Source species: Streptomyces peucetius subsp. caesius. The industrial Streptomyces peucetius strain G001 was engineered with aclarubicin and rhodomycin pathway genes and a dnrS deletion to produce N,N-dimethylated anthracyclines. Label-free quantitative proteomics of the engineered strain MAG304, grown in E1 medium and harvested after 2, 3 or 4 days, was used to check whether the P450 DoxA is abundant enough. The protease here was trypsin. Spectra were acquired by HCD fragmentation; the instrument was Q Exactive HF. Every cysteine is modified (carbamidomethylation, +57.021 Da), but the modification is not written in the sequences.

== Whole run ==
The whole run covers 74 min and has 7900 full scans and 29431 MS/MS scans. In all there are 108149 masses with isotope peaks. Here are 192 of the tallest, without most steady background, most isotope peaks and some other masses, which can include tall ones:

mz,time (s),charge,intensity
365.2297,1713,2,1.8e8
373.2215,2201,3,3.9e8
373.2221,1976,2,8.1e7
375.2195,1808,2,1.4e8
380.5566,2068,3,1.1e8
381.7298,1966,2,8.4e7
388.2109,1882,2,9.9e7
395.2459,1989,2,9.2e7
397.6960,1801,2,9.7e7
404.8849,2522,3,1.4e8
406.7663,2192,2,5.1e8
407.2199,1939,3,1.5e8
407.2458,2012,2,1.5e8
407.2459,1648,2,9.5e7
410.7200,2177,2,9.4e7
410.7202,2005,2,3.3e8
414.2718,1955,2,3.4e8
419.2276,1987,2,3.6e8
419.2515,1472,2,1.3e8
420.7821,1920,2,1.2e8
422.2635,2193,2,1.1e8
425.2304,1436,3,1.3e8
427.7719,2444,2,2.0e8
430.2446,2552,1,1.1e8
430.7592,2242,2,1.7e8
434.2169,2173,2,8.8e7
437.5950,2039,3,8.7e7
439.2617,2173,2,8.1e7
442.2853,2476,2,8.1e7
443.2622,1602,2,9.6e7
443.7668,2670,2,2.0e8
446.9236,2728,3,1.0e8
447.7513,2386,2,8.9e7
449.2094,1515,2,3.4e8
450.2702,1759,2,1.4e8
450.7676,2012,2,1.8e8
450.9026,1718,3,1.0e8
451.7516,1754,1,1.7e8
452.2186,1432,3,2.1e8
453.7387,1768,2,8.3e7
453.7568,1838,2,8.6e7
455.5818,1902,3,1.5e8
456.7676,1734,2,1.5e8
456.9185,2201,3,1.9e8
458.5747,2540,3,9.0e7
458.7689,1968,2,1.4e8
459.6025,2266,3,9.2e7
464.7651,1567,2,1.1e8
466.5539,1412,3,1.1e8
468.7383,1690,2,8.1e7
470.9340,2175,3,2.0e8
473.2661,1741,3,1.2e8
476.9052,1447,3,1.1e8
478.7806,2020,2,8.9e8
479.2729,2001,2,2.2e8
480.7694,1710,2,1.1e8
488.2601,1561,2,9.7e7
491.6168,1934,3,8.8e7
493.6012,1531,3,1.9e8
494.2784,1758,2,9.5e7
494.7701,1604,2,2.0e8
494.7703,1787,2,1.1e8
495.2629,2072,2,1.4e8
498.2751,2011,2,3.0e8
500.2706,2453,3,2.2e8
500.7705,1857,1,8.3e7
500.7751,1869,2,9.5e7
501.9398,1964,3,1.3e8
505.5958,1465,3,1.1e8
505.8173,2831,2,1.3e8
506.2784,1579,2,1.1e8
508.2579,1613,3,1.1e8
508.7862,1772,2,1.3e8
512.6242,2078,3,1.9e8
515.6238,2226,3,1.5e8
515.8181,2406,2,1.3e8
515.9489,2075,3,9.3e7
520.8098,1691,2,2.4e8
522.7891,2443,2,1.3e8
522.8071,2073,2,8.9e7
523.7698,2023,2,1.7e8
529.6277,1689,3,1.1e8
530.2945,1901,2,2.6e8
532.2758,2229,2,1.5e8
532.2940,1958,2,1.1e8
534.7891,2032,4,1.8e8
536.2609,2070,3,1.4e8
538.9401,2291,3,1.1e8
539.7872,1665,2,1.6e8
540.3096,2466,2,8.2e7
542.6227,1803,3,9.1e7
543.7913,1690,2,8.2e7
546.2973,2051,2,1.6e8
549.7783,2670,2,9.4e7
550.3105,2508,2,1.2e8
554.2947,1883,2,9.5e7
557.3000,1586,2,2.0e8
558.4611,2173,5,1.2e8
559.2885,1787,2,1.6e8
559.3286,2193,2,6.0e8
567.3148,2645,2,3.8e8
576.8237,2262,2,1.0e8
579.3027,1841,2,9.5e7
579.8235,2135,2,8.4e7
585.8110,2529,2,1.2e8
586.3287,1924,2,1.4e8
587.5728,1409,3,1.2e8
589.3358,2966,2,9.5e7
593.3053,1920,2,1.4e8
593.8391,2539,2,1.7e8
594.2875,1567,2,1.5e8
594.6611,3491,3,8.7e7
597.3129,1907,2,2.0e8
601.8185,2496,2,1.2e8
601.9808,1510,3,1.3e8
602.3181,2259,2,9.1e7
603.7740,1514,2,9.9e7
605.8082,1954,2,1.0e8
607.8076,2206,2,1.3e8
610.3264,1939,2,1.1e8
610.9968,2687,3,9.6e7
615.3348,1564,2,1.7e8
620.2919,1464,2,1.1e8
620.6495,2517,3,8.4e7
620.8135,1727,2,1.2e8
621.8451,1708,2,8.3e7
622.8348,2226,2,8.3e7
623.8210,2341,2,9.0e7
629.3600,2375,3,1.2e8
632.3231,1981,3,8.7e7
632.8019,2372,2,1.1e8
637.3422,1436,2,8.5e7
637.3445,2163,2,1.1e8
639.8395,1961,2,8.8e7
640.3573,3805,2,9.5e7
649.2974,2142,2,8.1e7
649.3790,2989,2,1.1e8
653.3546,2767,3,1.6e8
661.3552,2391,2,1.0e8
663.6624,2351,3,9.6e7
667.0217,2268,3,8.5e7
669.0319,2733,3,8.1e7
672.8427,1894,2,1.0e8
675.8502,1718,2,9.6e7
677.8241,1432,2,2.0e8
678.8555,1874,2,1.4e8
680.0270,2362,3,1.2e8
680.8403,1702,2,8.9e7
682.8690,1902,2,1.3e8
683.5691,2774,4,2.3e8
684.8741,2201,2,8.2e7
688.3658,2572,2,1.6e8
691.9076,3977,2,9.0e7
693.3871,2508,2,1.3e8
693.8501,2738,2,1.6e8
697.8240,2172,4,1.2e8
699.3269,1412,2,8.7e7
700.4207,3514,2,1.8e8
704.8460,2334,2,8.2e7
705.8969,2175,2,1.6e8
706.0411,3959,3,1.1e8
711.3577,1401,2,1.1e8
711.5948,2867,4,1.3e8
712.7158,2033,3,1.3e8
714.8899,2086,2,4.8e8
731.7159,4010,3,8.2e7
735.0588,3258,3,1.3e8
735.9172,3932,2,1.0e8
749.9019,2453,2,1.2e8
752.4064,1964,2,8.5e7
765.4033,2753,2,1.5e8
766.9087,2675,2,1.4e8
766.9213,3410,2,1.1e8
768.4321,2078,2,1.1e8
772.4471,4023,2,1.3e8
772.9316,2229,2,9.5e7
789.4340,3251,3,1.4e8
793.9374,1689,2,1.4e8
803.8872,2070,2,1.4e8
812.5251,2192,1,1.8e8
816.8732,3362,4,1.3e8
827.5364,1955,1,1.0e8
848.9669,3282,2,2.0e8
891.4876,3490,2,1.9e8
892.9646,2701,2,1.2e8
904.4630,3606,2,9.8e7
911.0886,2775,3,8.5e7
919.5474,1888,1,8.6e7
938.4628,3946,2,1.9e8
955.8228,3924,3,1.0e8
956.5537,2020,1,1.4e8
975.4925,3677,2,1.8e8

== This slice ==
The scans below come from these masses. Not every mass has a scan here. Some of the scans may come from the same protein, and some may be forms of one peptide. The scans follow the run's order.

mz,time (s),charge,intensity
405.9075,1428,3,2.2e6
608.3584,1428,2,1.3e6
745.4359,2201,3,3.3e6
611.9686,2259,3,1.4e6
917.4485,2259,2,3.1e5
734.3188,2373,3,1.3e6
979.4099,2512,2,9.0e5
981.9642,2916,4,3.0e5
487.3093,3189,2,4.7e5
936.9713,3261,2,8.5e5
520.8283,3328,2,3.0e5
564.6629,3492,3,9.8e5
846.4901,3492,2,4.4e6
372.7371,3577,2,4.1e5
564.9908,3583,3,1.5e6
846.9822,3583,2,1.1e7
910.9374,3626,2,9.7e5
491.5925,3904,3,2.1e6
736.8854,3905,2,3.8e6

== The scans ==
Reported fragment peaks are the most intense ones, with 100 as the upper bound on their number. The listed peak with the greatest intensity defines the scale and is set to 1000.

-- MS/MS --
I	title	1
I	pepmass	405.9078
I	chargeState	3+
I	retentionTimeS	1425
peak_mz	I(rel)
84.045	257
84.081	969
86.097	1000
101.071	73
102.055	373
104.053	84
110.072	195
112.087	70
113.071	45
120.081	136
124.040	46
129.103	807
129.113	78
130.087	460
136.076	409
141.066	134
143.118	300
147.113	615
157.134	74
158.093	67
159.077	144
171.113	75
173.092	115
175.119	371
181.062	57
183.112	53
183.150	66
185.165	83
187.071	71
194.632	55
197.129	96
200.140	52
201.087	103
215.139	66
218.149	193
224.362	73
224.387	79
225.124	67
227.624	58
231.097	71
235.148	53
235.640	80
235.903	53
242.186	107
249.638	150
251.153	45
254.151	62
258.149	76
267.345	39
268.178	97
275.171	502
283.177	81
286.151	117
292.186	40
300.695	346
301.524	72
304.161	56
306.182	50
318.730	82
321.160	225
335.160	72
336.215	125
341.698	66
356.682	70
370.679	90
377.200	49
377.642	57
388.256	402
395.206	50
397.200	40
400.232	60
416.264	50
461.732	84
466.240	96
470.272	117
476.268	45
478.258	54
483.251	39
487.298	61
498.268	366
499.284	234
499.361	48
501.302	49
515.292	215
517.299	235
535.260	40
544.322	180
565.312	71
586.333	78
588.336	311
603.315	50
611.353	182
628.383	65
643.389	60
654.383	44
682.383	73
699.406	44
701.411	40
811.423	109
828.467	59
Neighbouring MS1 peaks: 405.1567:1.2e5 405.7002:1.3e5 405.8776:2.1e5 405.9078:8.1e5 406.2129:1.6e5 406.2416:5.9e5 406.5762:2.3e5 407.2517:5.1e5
Matched peaks:
147.113,y1 +K
218.149,y2 +A
275.171,y3 +G
388.256,y4 +L
194.632,y4^2
517.299,y5 +E
588.336,y6 +A
701.411,y7 +L
515.292,b4
258.149,b4^2
628.383,b5 +L
699.406,b6 +A
828.467,b7 +E
129.103,y1-H2O
130.087,y1-NH3
200.140,y2-H2O
499.284,y5-H2O
268.178,b2-NH3
498.268,b4-NH3
249.638,b4-NH3^2
611.353,b5-NH3
306.182,b5-NH3^2
682.383,b6-NH3
341.698,b6-NH3^2
811.423,b7-NH3
487.298,a4
400.232,p-NH3^3
84.045,imm(E-H2O)
84.081,imm(K-NH3)
86.097,imm(L/I)
102.055,imm(E)
112.087,imm(R-NH3)
129.113,imm(R)
Proposed peptide: KRTELAELGAK
Confidence in the match: firm

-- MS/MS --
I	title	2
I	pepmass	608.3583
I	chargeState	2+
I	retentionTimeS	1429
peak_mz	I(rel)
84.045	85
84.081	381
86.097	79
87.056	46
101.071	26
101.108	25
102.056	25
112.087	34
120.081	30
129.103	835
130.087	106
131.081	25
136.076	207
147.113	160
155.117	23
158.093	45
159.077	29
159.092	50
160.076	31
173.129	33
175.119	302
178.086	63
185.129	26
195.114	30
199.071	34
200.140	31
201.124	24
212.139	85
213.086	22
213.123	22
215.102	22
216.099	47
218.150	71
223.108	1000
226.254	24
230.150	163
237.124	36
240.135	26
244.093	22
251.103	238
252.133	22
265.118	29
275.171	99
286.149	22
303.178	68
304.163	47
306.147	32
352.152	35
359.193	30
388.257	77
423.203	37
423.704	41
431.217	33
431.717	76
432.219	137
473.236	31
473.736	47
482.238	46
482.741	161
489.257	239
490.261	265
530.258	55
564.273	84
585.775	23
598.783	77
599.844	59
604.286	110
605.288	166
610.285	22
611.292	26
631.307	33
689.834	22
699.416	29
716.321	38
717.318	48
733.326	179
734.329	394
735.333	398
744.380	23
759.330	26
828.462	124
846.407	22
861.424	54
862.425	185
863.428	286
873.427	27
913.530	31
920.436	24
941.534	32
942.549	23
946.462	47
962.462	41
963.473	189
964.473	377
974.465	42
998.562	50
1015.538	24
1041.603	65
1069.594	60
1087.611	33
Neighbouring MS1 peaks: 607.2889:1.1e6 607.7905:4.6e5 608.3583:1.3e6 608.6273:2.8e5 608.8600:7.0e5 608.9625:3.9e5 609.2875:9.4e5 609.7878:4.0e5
The same neutral mass as scan 1, in a different charge state and at about the same time. Shared peaks include scan 1's b6, b7, y1, y2, y3 and y4.
Matched peaks:
147.113,y1 +K
218.150,y2 +A
275.171,y3 +G
388.257,y4 +L
1087.611,y10
699.416,b6
828.462,b7 +E
941.534,b8 +L
998.562,b9 +G
1069.594,b10 +A
129.103,y1-H2O
130.087,y1-NH3
200.140,y2-H2O
201.124,y2-NH3
101.108,a1
1041.603,a10
599.844,p-NH3^2
84.045,imm(E-H2O)
84.081,imm(K-NH3)
86.097,imm(L/I)
102.056,imm(E)
112.087,imm(R-NH3)
Proposed peptide: KRTELAELGAK
Confidence in the match: fair
Competing matches: KTRELAELGAK (speculative)

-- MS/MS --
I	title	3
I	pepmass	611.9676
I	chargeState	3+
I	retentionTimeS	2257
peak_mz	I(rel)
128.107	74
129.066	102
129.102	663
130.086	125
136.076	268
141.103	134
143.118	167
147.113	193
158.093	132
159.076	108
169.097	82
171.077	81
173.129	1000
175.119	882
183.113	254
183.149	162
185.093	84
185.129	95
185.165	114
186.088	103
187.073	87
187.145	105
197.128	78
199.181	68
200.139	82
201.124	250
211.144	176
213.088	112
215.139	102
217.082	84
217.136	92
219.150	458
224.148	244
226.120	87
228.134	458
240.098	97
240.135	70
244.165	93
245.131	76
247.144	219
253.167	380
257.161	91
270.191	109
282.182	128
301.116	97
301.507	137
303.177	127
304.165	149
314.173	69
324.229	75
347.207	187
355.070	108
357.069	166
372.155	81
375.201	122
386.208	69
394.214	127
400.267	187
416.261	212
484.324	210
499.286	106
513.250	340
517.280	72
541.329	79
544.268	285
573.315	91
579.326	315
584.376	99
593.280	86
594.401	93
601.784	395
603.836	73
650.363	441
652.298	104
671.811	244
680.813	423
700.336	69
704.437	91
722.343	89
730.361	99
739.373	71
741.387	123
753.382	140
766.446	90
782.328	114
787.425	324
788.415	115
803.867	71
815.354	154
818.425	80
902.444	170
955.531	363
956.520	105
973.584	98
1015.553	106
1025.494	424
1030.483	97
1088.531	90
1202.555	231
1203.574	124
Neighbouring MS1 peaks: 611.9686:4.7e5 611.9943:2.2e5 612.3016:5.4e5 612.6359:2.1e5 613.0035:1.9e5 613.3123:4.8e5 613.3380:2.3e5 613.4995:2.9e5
Matched peaks:
175.119,y1 +R
303.177,y2 +Q
416.261,y3 +L
579.326,y4 +Y
650.363,y5 +A
787.425,y6 +H
394.214,y6^2
902.444,y7 +D
544.268,y9^2 +GQ
1202.555,y10 +N[+0.9840]
601.784,y10^2
652.298,y11^2 +T
680.813,y12^2 +G
730.361,y13^2 +V
129.066,b2 +AG
228.134,b3 +V
375.201,b4 +F
158.093,y1-NH3
671.811,y12-H2O^2
200.139,a3
347.207,a4
301.116,internal N[+0.9840]GQ
304.165,internal GVF
136.076,imm(Y)
Proposed peptide: AGVFVGTN[+0.9840]GQDHAYLQR
Confidence in the match: firm

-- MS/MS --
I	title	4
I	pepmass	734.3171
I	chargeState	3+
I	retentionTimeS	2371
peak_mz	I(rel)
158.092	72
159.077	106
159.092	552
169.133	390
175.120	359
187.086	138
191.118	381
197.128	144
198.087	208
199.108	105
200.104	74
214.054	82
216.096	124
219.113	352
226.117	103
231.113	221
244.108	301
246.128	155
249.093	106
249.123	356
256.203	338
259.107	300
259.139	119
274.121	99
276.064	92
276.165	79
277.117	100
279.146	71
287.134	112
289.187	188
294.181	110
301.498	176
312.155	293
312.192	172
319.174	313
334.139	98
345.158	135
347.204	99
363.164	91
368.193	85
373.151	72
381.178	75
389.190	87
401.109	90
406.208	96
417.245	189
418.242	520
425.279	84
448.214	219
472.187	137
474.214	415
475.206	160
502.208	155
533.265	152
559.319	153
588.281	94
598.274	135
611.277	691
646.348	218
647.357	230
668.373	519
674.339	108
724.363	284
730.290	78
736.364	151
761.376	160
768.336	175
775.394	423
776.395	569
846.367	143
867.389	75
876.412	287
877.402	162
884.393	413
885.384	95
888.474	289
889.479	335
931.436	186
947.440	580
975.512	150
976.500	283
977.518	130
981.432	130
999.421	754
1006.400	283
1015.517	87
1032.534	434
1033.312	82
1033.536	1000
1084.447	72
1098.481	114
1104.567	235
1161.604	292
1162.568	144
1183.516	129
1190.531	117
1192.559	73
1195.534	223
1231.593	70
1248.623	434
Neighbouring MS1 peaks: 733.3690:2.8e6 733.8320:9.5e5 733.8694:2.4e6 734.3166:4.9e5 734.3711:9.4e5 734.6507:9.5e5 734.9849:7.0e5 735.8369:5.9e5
Matched peaks:
175.120,y1 +R
319.174,y3 +GS
448.214,y4 +E
611.277,y5 +Y
724.363,y6 +I
884.393,y7 +C
999.421,y8 +D
1098.481,y9 +V
1195.534,y10 +P
598.274,y10^2
588.281,b5
846.367,b7 +EE
1006.400,b8 +C
158.092,y1-NH3
216.096,y4-NH3^2
226.117,b2-H2O
730.290,b12-H2O^2
312.155,internal PVD
345.158,internal ACI
472.187,internal CPVD
Proposed peptide: DKACIEECPVDCIYEGSR
Confidence in the match: firm
Looks chimeric with: FASGAGSIELDAATR, 2+, precursor 733.37. Ions: b2 219.113, y2 276.165, y3 347.204, b4 363.164, y4 418.242, y5 533.265, y6 646.348, y7 775.394, y8 888.474, y9 975.512, y10 1032.534

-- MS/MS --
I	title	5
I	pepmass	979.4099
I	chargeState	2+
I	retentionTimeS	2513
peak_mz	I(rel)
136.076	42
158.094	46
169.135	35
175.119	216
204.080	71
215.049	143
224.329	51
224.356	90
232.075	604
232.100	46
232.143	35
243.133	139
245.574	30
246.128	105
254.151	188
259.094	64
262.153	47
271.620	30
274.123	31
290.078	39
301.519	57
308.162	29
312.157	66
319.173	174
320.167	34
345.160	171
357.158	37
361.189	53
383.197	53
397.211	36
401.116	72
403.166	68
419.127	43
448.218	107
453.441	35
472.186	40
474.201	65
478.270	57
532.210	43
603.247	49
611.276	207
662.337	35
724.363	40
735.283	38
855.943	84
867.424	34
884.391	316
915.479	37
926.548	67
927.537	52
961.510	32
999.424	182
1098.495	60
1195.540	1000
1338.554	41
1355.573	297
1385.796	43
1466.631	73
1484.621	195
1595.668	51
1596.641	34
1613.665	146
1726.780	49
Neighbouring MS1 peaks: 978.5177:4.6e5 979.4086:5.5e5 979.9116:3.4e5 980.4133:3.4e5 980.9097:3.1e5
Against scan 4, this peptide measures about 243.12 Da lighter. The peaks in common include scan 4's y3, y4, y5, y6, y7, y8, y9 and y10. Moved by the same mass: scan 4's b5 to 345.160 (b3 here), b7 to 603.247 (b5 here).
Matched peaks:
175.119,y1 +R
262.153,y2 +S
319.173,y3 +G
448.218,y4 +E
611.276,y5 +Y
724.363,y6 +I
884.391,y7 +C
999.424,y8 +D
1098.495,y9 +V
1195.540,y10 +P
1355.573,y11 +C
1484.621,y12 +E
1613.665,y13 +E
232.075,b2 +AC
345.160,b3 +I
474.201,b4 +E
603.247,b5 +E
158.094,y1-NH3
1338.554,y11-NH3
1466.631,y12-H2O
1595.668,y13-H2O
1596.641,y13-NH3
204.080,a2
243.133,internal IE
246.128,internal CI-CO
259.094,internal EE
274.123,internal CI
290.078,internal EC
312.157,internal PVD
357.158,internal CPV
401.116,internal EEC-H2O
403.166,internal CIE
419.127,internal EEC
472.186,internal CPVD
532.210,internal CIEE
136.076,imm(Y)
Proposed peptide: ACIEECPVDCIYEGSR
Confidence in the match: firm

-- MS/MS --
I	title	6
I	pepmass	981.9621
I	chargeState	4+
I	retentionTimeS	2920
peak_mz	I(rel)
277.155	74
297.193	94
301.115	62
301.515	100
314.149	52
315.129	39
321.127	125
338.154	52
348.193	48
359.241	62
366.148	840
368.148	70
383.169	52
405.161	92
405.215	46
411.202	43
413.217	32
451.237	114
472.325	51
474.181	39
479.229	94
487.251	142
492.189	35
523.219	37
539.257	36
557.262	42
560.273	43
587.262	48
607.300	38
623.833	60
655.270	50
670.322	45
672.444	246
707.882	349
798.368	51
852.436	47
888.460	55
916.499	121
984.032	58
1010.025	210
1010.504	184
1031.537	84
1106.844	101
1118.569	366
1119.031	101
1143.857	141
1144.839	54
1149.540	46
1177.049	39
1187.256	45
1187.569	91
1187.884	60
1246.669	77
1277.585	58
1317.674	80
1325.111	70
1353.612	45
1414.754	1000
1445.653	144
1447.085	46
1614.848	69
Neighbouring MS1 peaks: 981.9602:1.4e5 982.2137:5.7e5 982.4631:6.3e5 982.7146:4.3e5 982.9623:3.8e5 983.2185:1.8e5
Matched peaks:
359.241,y3 +IAR
472.325,y4 +I
672.444,y6 +SL
916.499,y8 +ED
1031.537,y9 +D
1118.569,y10 +S
1246.669,y11 +K
623.833,y11^2
1414.754,y13 +PA
707.882,y13^2
1614.848,y15 +SI
1010.025,y18^2 +PFC
1325.111,y25^2
1353.612,y26^2 +G
1445.653,y28^2 +PS
1106.844,y32^3
1149.540,y33^3 +Q
366.148,b3 +MAY
479.229,b4 +I
607.300,b5 +Q
338.154,a3
451.237,a4
277.155,internal YI
297.193,internal PAK
301.115,internal GEN
315.129,internal QGE
348.193,internal AYI
405.161,internal CPF
405.215,internal YIQ
492.189,internal PFCS
Proposed peptide: MAYIQGENKPSGPGSGDGCPFCSIPAKSDEDSLIIAR
Confidence in the match: good

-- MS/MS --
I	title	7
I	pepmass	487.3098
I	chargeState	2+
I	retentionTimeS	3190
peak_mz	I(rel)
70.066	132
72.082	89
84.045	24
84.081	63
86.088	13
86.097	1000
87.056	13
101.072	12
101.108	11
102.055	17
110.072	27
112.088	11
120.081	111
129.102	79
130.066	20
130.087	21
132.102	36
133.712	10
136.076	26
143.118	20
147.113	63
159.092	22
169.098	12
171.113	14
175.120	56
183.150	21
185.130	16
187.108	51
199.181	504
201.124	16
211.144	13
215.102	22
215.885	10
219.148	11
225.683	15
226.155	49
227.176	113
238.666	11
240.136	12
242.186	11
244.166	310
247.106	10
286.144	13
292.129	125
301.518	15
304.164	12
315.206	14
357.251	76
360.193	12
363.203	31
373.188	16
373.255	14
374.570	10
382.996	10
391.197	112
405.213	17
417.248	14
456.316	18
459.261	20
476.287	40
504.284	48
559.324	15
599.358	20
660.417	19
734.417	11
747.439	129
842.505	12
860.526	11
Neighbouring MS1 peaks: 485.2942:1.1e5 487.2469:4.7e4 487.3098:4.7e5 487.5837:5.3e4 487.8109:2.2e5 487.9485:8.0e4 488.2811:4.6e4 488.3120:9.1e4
Matched peaks:
147.113,y1 +K
244.166,y2 +P
357.251,y3 +L
456.316,y4 +V
660.417,y6 +GF
747.439,y7 +S
860.526,y8 +L
227.176,b2 +LL
129.102,y1-H2O
130.087,y1-NH3
226.155,y2-H2O
842.505,y8-H2O
599.358,b6-H2O
199.181,a2
183.150,internal LP-CO
201.124,internal LS
211.144,internal LP
292.129,internal SGF
304.164,internal GFV
391.197,internal SGFV
405.213,internal LSGF
417.248,internal GFVL
70.066,imm(P)
72.082,imm(V)
84.081,imm(K-NH3)
86.097,imm(L/I)
101.108,imm(K)
120.081,imm(F)
Proposed peptide: LLSGFVLPK
Confidence in the match: firm

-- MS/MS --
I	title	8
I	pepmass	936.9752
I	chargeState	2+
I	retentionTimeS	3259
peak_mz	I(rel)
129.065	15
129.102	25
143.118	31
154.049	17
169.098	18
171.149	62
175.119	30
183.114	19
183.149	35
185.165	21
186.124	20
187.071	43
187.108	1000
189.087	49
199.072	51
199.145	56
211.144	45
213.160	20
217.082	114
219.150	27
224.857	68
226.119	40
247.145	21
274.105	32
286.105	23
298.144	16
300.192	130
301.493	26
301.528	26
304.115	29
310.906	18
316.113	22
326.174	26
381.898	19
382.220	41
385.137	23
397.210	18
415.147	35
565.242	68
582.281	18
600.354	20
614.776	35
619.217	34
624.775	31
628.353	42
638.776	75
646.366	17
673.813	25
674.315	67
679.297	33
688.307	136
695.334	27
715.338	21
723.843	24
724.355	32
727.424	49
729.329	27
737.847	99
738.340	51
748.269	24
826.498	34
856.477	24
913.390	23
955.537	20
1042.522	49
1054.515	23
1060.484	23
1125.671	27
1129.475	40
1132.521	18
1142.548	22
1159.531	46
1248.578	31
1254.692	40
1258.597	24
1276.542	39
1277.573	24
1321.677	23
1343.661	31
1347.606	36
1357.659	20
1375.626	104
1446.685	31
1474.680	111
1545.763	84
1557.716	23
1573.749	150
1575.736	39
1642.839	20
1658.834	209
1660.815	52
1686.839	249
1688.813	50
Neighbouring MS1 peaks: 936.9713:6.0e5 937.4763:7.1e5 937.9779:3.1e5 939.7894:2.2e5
Matched peaks:
187.108,y2 +PA
300.192,y3 +L
1125.671,y10
217.082,b2 +SE
304.115,b3 +S
619.217,b6 +EGE
748.269,b7 +E
1129.475,b10 +PQR
565.242,b10^2
1276.542,b11 +F
638.776,b11^2
1375.626,b12 +V
688.307,b12^2
1474.680,b13 +V
737.847,b13^2
1573.749,b14 +V
1686.839,b15 +L
169.098,y2-H2O
199.072,b2-H2O
286.105,b3-H2O
415.147,b4-H2O
679.297,b12-H2O^2
729.329,b13-NH3^2
189.087,a2
1446.685,a13
1545.763,a14
1658.834,a15
171.149,internal VV-CO
183.149,internal LP-CO
185.165,internal VL-CO
187.071,internal EG
199.145,internal VV
211.144,internal LP
213.160,internal VL
219.150,internal FV-CO
226.119,internal PQ
247.145,internal FV
274.105,internal SEG
316.113,internal EGE
382.220,internal PQR
628.353,internal PQRFV
727.424,internal PQRFVV
Proposed peptide: SESEGEEPQRFVVVLPA
Confidence in the match: firm

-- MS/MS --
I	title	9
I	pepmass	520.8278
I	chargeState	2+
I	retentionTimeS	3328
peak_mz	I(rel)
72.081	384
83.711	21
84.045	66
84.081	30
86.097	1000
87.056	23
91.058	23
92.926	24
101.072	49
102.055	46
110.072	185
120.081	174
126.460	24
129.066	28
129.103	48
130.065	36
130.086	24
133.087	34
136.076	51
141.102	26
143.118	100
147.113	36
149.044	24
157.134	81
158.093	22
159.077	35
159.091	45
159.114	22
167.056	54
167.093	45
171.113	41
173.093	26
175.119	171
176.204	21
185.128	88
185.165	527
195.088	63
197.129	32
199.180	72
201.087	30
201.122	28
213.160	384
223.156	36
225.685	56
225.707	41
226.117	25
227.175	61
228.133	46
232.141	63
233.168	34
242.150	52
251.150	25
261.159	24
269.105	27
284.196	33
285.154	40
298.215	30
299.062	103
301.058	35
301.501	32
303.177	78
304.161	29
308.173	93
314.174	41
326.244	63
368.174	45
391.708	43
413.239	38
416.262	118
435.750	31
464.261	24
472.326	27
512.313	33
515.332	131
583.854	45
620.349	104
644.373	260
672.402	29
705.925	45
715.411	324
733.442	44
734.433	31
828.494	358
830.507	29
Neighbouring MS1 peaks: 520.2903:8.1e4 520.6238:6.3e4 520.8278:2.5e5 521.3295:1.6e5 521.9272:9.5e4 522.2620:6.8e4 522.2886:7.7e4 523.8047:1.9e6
Matched peaks:
175.119,y1 +R
232.141,y2 +G
303.177,y3 +A
416.262,y4 +L
515.332,y5 +V
644.373,y6 +E
715.411,y7 +A
828.494,y8 +L
213.160,b2 +VL
326.244,b3 +L
158.093,y1-NH3
314.174,y6-NH3^2
185.165,a2
512.313,p-NH3^2
101.072,internal AG-CO
129.066,internal AG
157.134,internal LA-CO
173.093,internal AE-CO
185.128,internal LA
199.180,internal LL-CO
201.087,internal AE
227.175,internal LL
242.150,internal LAG
284.196,internal VLA
298.215,internal LLA
413.239,internal LAEV
72.081,imm(V)
84.045,imm(E-H2O)
86.097,imm(L/I)
102.055,imm(E)
Proposed peptide: VLLAEVLAGR
Confidence in the match: firm

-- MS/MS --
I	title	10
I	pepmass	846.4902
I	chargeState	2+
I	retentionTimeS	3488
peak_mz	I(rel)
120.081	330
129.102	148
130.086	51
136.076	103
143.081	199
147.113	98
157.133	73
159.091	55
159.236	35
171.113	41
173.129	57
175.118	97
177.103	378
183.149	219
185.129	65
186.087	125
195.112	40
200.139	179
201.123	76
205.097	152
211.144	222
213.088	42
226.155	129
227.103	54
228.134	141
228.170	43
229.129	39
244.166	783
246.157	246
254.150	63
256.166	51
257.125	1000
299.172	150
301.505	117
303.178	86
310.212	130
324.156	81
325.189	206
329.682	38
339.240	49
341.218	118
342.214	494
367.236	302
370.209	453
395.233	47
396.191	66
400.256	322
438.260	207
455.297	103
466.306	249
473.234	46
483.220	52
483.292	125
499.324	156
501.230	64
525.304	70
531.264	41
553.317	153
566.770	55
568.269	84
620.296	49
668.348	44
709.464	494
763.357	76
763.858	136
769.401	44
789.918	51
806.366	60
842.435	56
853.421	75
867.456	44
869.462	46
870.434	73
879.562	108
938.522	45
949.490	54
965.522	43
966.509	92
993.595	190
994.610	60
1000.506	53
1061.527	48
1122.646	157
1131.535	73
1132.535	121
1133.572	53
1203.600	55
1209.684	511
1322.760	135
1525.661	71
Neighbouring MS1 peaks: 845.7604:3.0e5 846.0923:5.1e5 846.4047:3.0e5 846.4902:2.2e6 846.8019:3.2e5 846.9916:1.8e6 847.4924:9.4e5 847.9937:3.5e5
Matched peaks:
147.113,y1 +K
244.166,y2 +P
400.256,y4 +GV
499.324,y5 +V
709.464,y7 +PI
879.562,y9 +GL
993.595,y10 +N
1122.646,y11 +E
1209.684,y12 +S
1322.760,y13 +L
143.081,b2 +AA
257.125,b3 +N
370.209,b4 +L
483.292,b5 +L
870.434,b9
129.102,y1-H2O
130.086,y1-NH3
226.155,y2-H2O
553.317,y11-NH3^2
229.129,a3
342.214,a4
455.297,a5
842.435,a9
171.113,internal GL
173.129,internal LS-CO
183.149,internal LP-CO
186.087,internal AN
200.139,internal NL-CO
201.123,internal LS
211.144,internal LP
228.134,internal NL
254.150,internal GVP
256.166,internal VGV
299.172,internal ANL
310.212,internal PIV
341.218,internal NLL
367.236,internal PIVG
Proposed peptide: AANLLSENGLPIVGVPK
Confidence in the match: firm

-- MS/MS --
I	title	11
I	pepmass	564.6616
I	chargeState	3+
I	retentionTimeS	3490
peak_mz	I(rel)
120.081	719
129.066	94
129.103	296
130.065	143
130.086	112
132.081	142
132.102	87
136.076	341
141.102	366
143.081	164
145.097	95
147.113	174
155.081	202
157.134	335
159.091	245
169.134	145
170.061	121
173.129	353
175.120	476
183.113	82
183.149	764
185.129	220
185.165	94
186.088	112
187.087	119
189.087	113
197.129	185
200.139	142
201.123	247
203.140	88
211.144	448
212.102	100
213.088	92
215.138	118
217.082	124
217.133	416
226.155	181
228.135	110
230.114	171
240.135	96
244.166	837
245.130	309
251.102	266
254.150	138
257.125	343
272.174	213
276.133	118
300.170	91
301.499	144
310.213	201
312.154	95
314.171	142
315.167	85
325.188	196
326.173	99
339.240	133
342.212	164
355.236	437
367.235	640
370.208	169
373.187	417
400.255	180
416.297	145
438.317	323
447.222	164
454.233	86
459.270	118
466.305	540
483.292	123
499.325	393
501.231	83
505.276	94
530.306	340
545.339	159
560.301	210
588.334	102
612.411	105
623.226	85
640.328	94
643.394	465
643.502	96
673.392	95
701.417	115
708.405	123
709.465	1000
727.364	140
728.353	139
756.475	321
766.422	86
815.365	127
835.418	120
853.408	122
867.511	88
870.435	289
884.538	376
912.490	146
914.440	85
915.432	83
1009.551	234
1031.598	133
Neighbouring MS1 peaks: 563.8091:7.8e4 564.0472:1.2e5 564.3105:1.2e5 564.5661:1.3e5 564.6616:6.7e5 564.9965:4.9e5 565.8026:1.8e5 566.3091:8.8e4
The same neutral mass as scan 10, at another charge and at about the same time. Shared peaks include that scan's b4, b5, b9, y1, y2, y4, y5 and y7.
Matched peaks:
147.113,y1 +K
244.166,y2 +P
400.255,y4 +GV
499.325,y5 +V
612.411,y6 +I
709.465,y7 +P
355.236,y7^2
143.081,b2 +AA
257.125,b3 +N
370.208,b4 +L
483.292,b5 +L
870.435,b9
129.103,y1-H2O
130.086,y1-NH3
226.155,y2-H2O
853.408,b9-NH3
342.212,a4
254.150,internal GVP
310.213,internal PIV
367.235,internal PIVG
466.305,internal PIVGV
Proposed peptide: AANLLSENGLPIVGVPK
Confidence in the match: firm

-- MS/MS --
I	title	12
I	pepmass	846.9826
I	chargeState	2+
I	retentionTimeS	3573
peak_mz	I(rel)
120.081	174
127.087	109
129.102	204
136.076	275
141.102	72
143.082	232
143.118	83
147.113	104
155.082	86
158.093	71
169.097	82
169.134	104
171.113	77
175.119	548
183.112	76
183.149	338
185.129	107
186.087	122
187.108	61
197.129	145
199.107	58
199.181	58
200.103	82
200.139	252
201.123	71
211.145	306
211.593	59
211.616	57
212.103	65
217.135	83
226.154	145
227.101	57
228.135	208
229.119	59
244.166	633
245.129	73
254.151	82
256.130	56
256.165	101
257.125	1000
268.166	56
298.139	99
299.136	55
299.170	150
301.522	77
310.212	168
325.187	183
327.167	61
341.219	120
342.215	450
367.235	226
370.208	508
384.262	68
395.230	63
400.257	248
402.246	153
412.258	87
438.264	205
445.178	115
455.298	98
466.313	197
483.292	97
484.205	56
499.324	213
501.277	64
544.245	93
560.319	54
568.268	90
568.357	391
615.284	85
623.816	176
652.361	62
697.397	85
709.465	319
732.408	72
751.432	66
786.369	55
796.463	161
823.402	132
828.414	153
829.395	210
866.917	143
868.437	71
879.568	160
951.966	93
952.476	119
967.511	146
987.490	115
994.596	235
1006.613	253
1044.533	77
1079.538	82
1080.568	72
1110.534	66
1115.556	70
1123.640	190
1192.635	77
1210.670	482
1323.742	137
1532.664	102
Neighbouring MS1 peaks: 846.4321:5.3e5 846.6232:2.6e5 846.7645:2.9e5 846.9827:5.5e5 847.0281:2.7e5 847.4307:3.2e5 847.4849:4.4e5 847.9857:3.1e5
Relative to scan 10, the neutral mass is about 0.98 Da heavier. Shared peaks include scan 10's b4, b5, y1, y2, y4, y5, y7 and y9. Moved by the same mass: that scan's y10 to 994.596, y11 to 1123.640, y12 to 1210.670, y13 to 1323.742.
Matched peaks:
147.113,y1 +K
244.166,y2 +P
400.257,y4 +GV
499.324,y5 +V
709.465,y7 +PI
879.568,y9 +GL
994.596,y10 +N[+0.9840]
1123.640,y11 +E
1210.670,y12 +S
1323.742,y13 +L
143.082,b2 +AA
257.125,b3 +N
370.208,b4 +L
483.292,b5 +L
129.102,y1-H2O
226.154,y2-H2O
342.215,a4
455.298,a5
254.151,internal GVP
256.165,internal VGV
268.166,internal GLP
299.170,internal ANL
310.212,internal PIV
341.219,internal NLL
367.235,internal PIVG
412.258,internal ANLL
Proposed peptide: AANLLSEN[+0.9840]GLPIVGVPK
Confidence in the match: firm

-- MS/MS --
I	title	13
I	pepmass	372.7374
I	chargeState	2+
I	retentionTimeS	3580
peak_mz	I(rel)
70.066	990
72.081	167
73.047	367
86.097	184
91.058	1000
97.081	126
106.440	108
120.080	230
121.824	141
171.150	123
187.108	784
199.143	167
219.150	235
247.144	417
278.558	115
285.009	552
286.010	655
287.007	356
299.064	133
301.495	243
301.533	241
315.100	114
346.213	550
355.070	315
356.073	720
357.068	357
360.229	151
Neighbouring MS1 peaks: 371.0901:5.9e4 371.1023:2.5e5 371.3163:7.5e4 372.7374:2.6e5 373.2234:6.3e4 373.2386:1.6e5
Matched peaks: no ion series assigned
Proposed peptide: no peptide assigned

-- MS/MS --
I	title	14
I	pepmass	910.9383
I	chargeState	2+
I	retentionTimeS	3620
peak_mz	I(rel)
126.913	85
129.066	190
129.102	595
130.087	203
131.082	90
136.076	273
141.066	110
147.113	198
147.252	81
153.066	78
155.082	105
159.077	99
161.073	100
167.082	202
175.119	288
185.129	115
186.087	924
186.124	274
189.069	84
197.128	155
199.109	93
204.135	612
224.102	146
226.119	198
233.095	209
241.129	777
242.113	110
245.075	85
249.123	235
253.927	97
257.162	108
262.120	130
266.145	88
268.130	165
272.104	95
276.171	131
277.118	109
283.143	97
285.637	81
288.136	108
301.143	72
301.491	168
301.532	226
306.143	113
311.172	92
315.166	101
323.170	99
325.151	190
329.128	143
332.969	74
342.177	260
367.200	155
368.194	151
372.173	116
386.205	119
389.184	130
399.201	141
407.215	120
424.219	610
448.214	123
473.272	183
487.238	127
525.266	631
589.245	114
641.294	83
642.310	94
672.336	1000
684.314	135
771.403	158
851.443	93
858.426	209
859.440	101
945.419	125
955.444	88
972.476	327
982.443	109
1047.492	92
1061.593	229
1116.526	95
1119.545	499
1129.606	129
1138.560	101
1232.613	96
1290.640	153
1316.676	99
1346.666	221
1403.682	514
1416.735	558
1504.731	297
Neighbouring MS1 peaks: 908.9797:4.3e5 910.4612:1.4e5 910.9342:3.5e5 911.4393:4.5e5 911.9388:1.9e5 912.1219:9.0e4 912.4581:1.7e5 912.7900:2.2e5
Matched peaks:
147.113,y1 +K
204.135,y2 +G
367.200,y3 +Y
424.219,y4 +G
525.266,y5 +T
672.336,y6 +F
771.403,y7 +V
858.426,y8 +S
972.476,y9 +N
1119.545,y10 +F
1232.613,y11 +L
1346.666,y13 +GG
1403.682,y14 +G
1504.731,y15 +T
129.066,b2 +GA
186.087,b3 +G
589.245,b8
129.102,y1-H2O
130.087,y1-NH3
186.124,y2-H2O
955.444,y9-NH3
684.314,b9-H2O
945.419,b11-H2O
131.082,internal TG-CO
141.066,internal TG-H2O
159.077,internal TG
161.073,internal GM-CO
189.069,internal GM
233.095,internal MT
249.123,internal FT
262.120,internal FN
288.136,internal FTG-H2O
306.143,internal FTG
136.076,imm(Y)
Proposed peptide: GAGMTGGGLFNSVFTGYGK
Confidence in the match: firm

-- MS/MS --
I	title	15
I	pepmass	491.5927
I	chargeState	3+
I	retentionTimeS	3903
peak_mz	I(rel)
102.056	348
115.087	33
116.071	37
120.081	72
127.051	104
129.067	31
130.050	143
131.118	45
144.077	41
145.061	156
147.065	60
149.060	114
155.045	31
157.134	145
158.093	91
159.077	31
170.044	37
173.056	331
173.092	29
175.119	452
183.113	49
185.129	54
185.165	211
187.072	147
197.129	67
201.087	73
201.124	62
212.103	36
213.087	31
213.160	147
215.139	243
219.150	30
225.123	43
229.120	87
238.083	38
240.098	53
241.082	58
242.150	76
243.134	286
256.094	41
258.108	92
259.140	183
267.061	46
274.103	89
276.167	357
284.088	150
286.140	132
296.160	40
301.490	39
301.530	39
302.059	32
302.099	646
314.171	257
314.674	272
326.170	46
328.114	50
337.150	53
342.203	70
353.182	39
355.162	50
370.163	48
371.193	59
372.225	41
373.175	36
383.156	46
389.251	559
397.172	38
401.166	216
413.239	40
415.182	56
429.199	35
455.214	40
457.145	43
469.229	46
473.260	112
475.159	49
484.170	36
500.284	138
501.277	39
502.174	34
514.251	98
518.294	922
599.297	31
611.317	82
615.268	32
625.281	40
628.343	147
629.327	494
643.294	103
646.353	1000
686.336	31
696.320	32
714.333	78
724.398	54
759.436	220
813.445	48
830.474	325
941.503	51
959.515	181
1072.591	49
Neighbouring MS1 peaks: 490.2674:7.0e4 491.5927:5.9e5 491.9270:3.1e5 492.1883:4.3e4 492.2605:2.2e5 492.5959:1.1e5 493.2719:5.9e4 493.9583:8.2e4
Matched peaks:
175.119,y1 +R
276.167,y2 +T
389.251,y3 +L
518.294,y4 +E
646.353,y5 +Q
759.436,y6 +L
830.474,y7 +A
959.515,y8 +E
1072.591,y9 +L
173.056,b2 +DG
302.099,b3 +E
401.166,b4 +V
514.251,b5 +L
643.294,b6 +E
714.333,b7 +A
158.093,y1-NH3
259.140,y2-NH3
372.225,y3-NH3
500.284,y4-H2O
628.343,y5-H2O
629.327,y5-NH3
314.674,y5-H2O^2
813.445,y7-NH3
941.503,y8-H2O
155.045,b2-H2O
284.088,b3-H2O
383.156,b4-H2O
625.281,b6-H2O
696.320,b7-H2O
145.061,a2
274.103,a3
373.175,a4
686.336,a7
157.134,internal AL-CO
159.077,internal GE-CO
173.092,internal EA-CO
185.129,internal AL
185.165,internal VL-CO
187.072,internal GE
197.129,internal LT-H2O
201.087,internal EA
201.124,internal EV-CO
213.160,internal VL
215.139,internal LT
225.123,internal LE-H2O
229.120,internal EV
240.098,internal QE-H2O
242.150,internal LQ
243.134,internal LE
258.108,internal QE
286.140,internal GEV
296.160,internal LEA-H2O
314.171,internal LEA
342.203,internal EVL
353.182,internal LQE-H2O
371.193,internal LQE
413.239,internal VLEA
102.056,imm(E)
Proposed peptide: DGEVLEALQELTR
Confidence in the match: firm

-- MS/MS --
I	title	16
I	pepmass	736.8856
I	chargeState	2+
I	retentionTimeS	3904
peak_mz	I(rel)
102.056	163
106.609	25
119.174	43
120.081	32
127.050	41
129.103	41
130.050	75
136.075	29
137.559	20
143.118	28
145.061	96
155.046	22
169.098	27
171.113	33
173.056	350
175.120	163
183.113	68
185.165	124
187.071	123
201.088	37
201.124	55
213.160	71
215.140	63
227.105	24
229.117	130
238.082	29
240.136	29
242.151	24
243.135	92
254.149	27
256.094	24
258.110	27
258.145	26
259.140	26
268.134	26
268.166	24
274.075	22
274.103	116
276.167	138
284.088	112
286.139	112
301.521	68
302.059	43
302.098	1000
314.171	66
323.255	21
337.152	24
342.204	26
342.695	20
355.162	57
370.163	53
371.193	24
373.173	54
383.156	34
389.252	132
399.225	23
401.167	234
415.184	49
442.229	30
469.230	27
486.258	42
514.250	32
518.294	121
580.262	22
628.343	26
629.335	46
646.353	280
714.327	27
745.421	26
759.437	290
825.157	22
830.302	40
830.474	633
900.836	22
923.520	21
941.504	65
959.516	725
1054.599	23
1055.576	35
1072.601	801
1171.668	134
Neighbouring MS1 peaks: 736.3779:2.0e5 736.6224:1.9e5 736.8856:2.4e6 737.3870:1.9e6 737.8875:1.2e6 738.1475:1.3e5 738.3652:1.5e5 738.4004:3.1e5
Same neutral mass as scan 15, at another charge and at about the same time. Shared peaks include scan 15's y2, y3, y4, y5, y6, y7, y8 and y9.
Matched peaks:
175.120,y1 +R
276.167,y2 +T
389.252,y3 +L
518.294,y4 +E
646.353,y5 +Q
759.437,y6 +L
830.474,y7 +A
959.516,y8 +E
1072.601,y9 +L
1171.668,y10 +V
173.056,b2 +DG
302.098,b3 +E
401.167,b4 +V
514.250,b5 +L
714.327,b7 +EA
259.140,y2-NH3
628.343,y5-H2O
941.504,y8-H2O
1054.599,y9-H2O
1055.576,y9-NH3
155.046,b2-H2O
284.088,b3-H2O
383.156,b4-H2O
145.061,a2
274.103,a3
373.173,a4
486.258,a5
185.165,internal VL-CO
187.071,internal GE
201.088,internal EA
201.124,internal EV-CO
213.160,internal VL
215.140,internal LT
229.117,internal EV
242.151,internal LQ
243.135,internal LE
258.110,internal QE
286.139,internal GEV
314.171,internal LEA
342.204,internal EVL
371.193,internal LQE
399.225,internal GEVL
442.229,internal EALQ
102.056,imm(E)
Proposed peptide: DGEVLEALQELTR
Confidence in the match: firm

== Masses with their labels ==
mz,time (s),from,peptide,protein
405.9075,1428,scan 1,KRTELAELGAK,Single-stranded DNA-binding protein (A0ABY6I8G3)
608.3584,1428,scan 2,KRTELAELGAK (uncertain),"Single-stranded DNA-binding protein (A0ABY6I8G3), if the peptide is right"
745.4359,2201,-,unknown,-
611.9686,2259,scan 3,AGVFVGTN[+0.9840]GQDHAYLQR,-
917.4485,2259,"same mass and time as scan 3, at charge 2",AGVFVGTN[+0.9840]GQDHAYLQR,-
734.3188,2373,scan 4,DKACIEECPVDCIYEGSR,Ferredoxin (A0ABY6IB53)
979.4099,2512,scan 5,ACIEECPVDCIYEGSR,Ferredoxin (A0ABY6IB53)
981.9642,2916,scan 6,MAYIQGENKPSGPGSGDGCPFCSIPAKSDEDSLIIAR,-
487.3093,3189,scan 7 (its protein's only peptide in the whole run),LLSGFVLPK,HpcH/HpaI aldolase/citrate lyase family protein (A0ABY6I4K9) (rests on one peptide)
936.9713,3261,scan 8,SESEGEEPQRFVVVLPA,Single-stranded DNA-binding protein (A0ABY6I8G3)
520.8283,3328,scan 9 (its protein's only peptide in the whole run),VLLAEVLAGR,FAD-dependent oxidoreductase (A0ABY6I5A7) (rests on one peptide)
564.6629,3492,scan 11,AANLLSENGLPIVGVPK,-
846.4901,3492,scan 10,AANLLSENGLPIVGVPK,-
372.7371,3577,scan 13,unknown,-
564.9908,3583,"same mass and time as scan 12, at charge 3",AANLLSEN[+0.9840]GLPIVGVPK,-
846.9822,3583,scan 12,AANLLSEN[+0.9840]GLPIVGVPK,-
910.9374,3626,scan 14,GAGMTGGGLFNSVFTGYGK,-
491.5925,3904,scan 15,DGEVLEALQELTR,Single-stranded DNA-binding protein (A0ABY6I8G3)
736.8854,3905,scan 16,DGEVLEALQELTR,Single-stranded DNA-binding protein (A0ABY6I8G3)

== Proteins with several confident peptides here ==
- Scans 1, 8, 15 and 16: 3 peptides of Single-stranded DNA-binding protein (OGH68_18615, A0ABY6I8G3). These scans cover residues 72-84, 108-118 and 154-170 of its 170 residues. Scan 2 may belong here too.
- Scans 4 and 5: 2 peptides of Ferredoxin (OGH68_23975, A0ABY6IB53). These scans cover residues 14-31 of its 106 residues.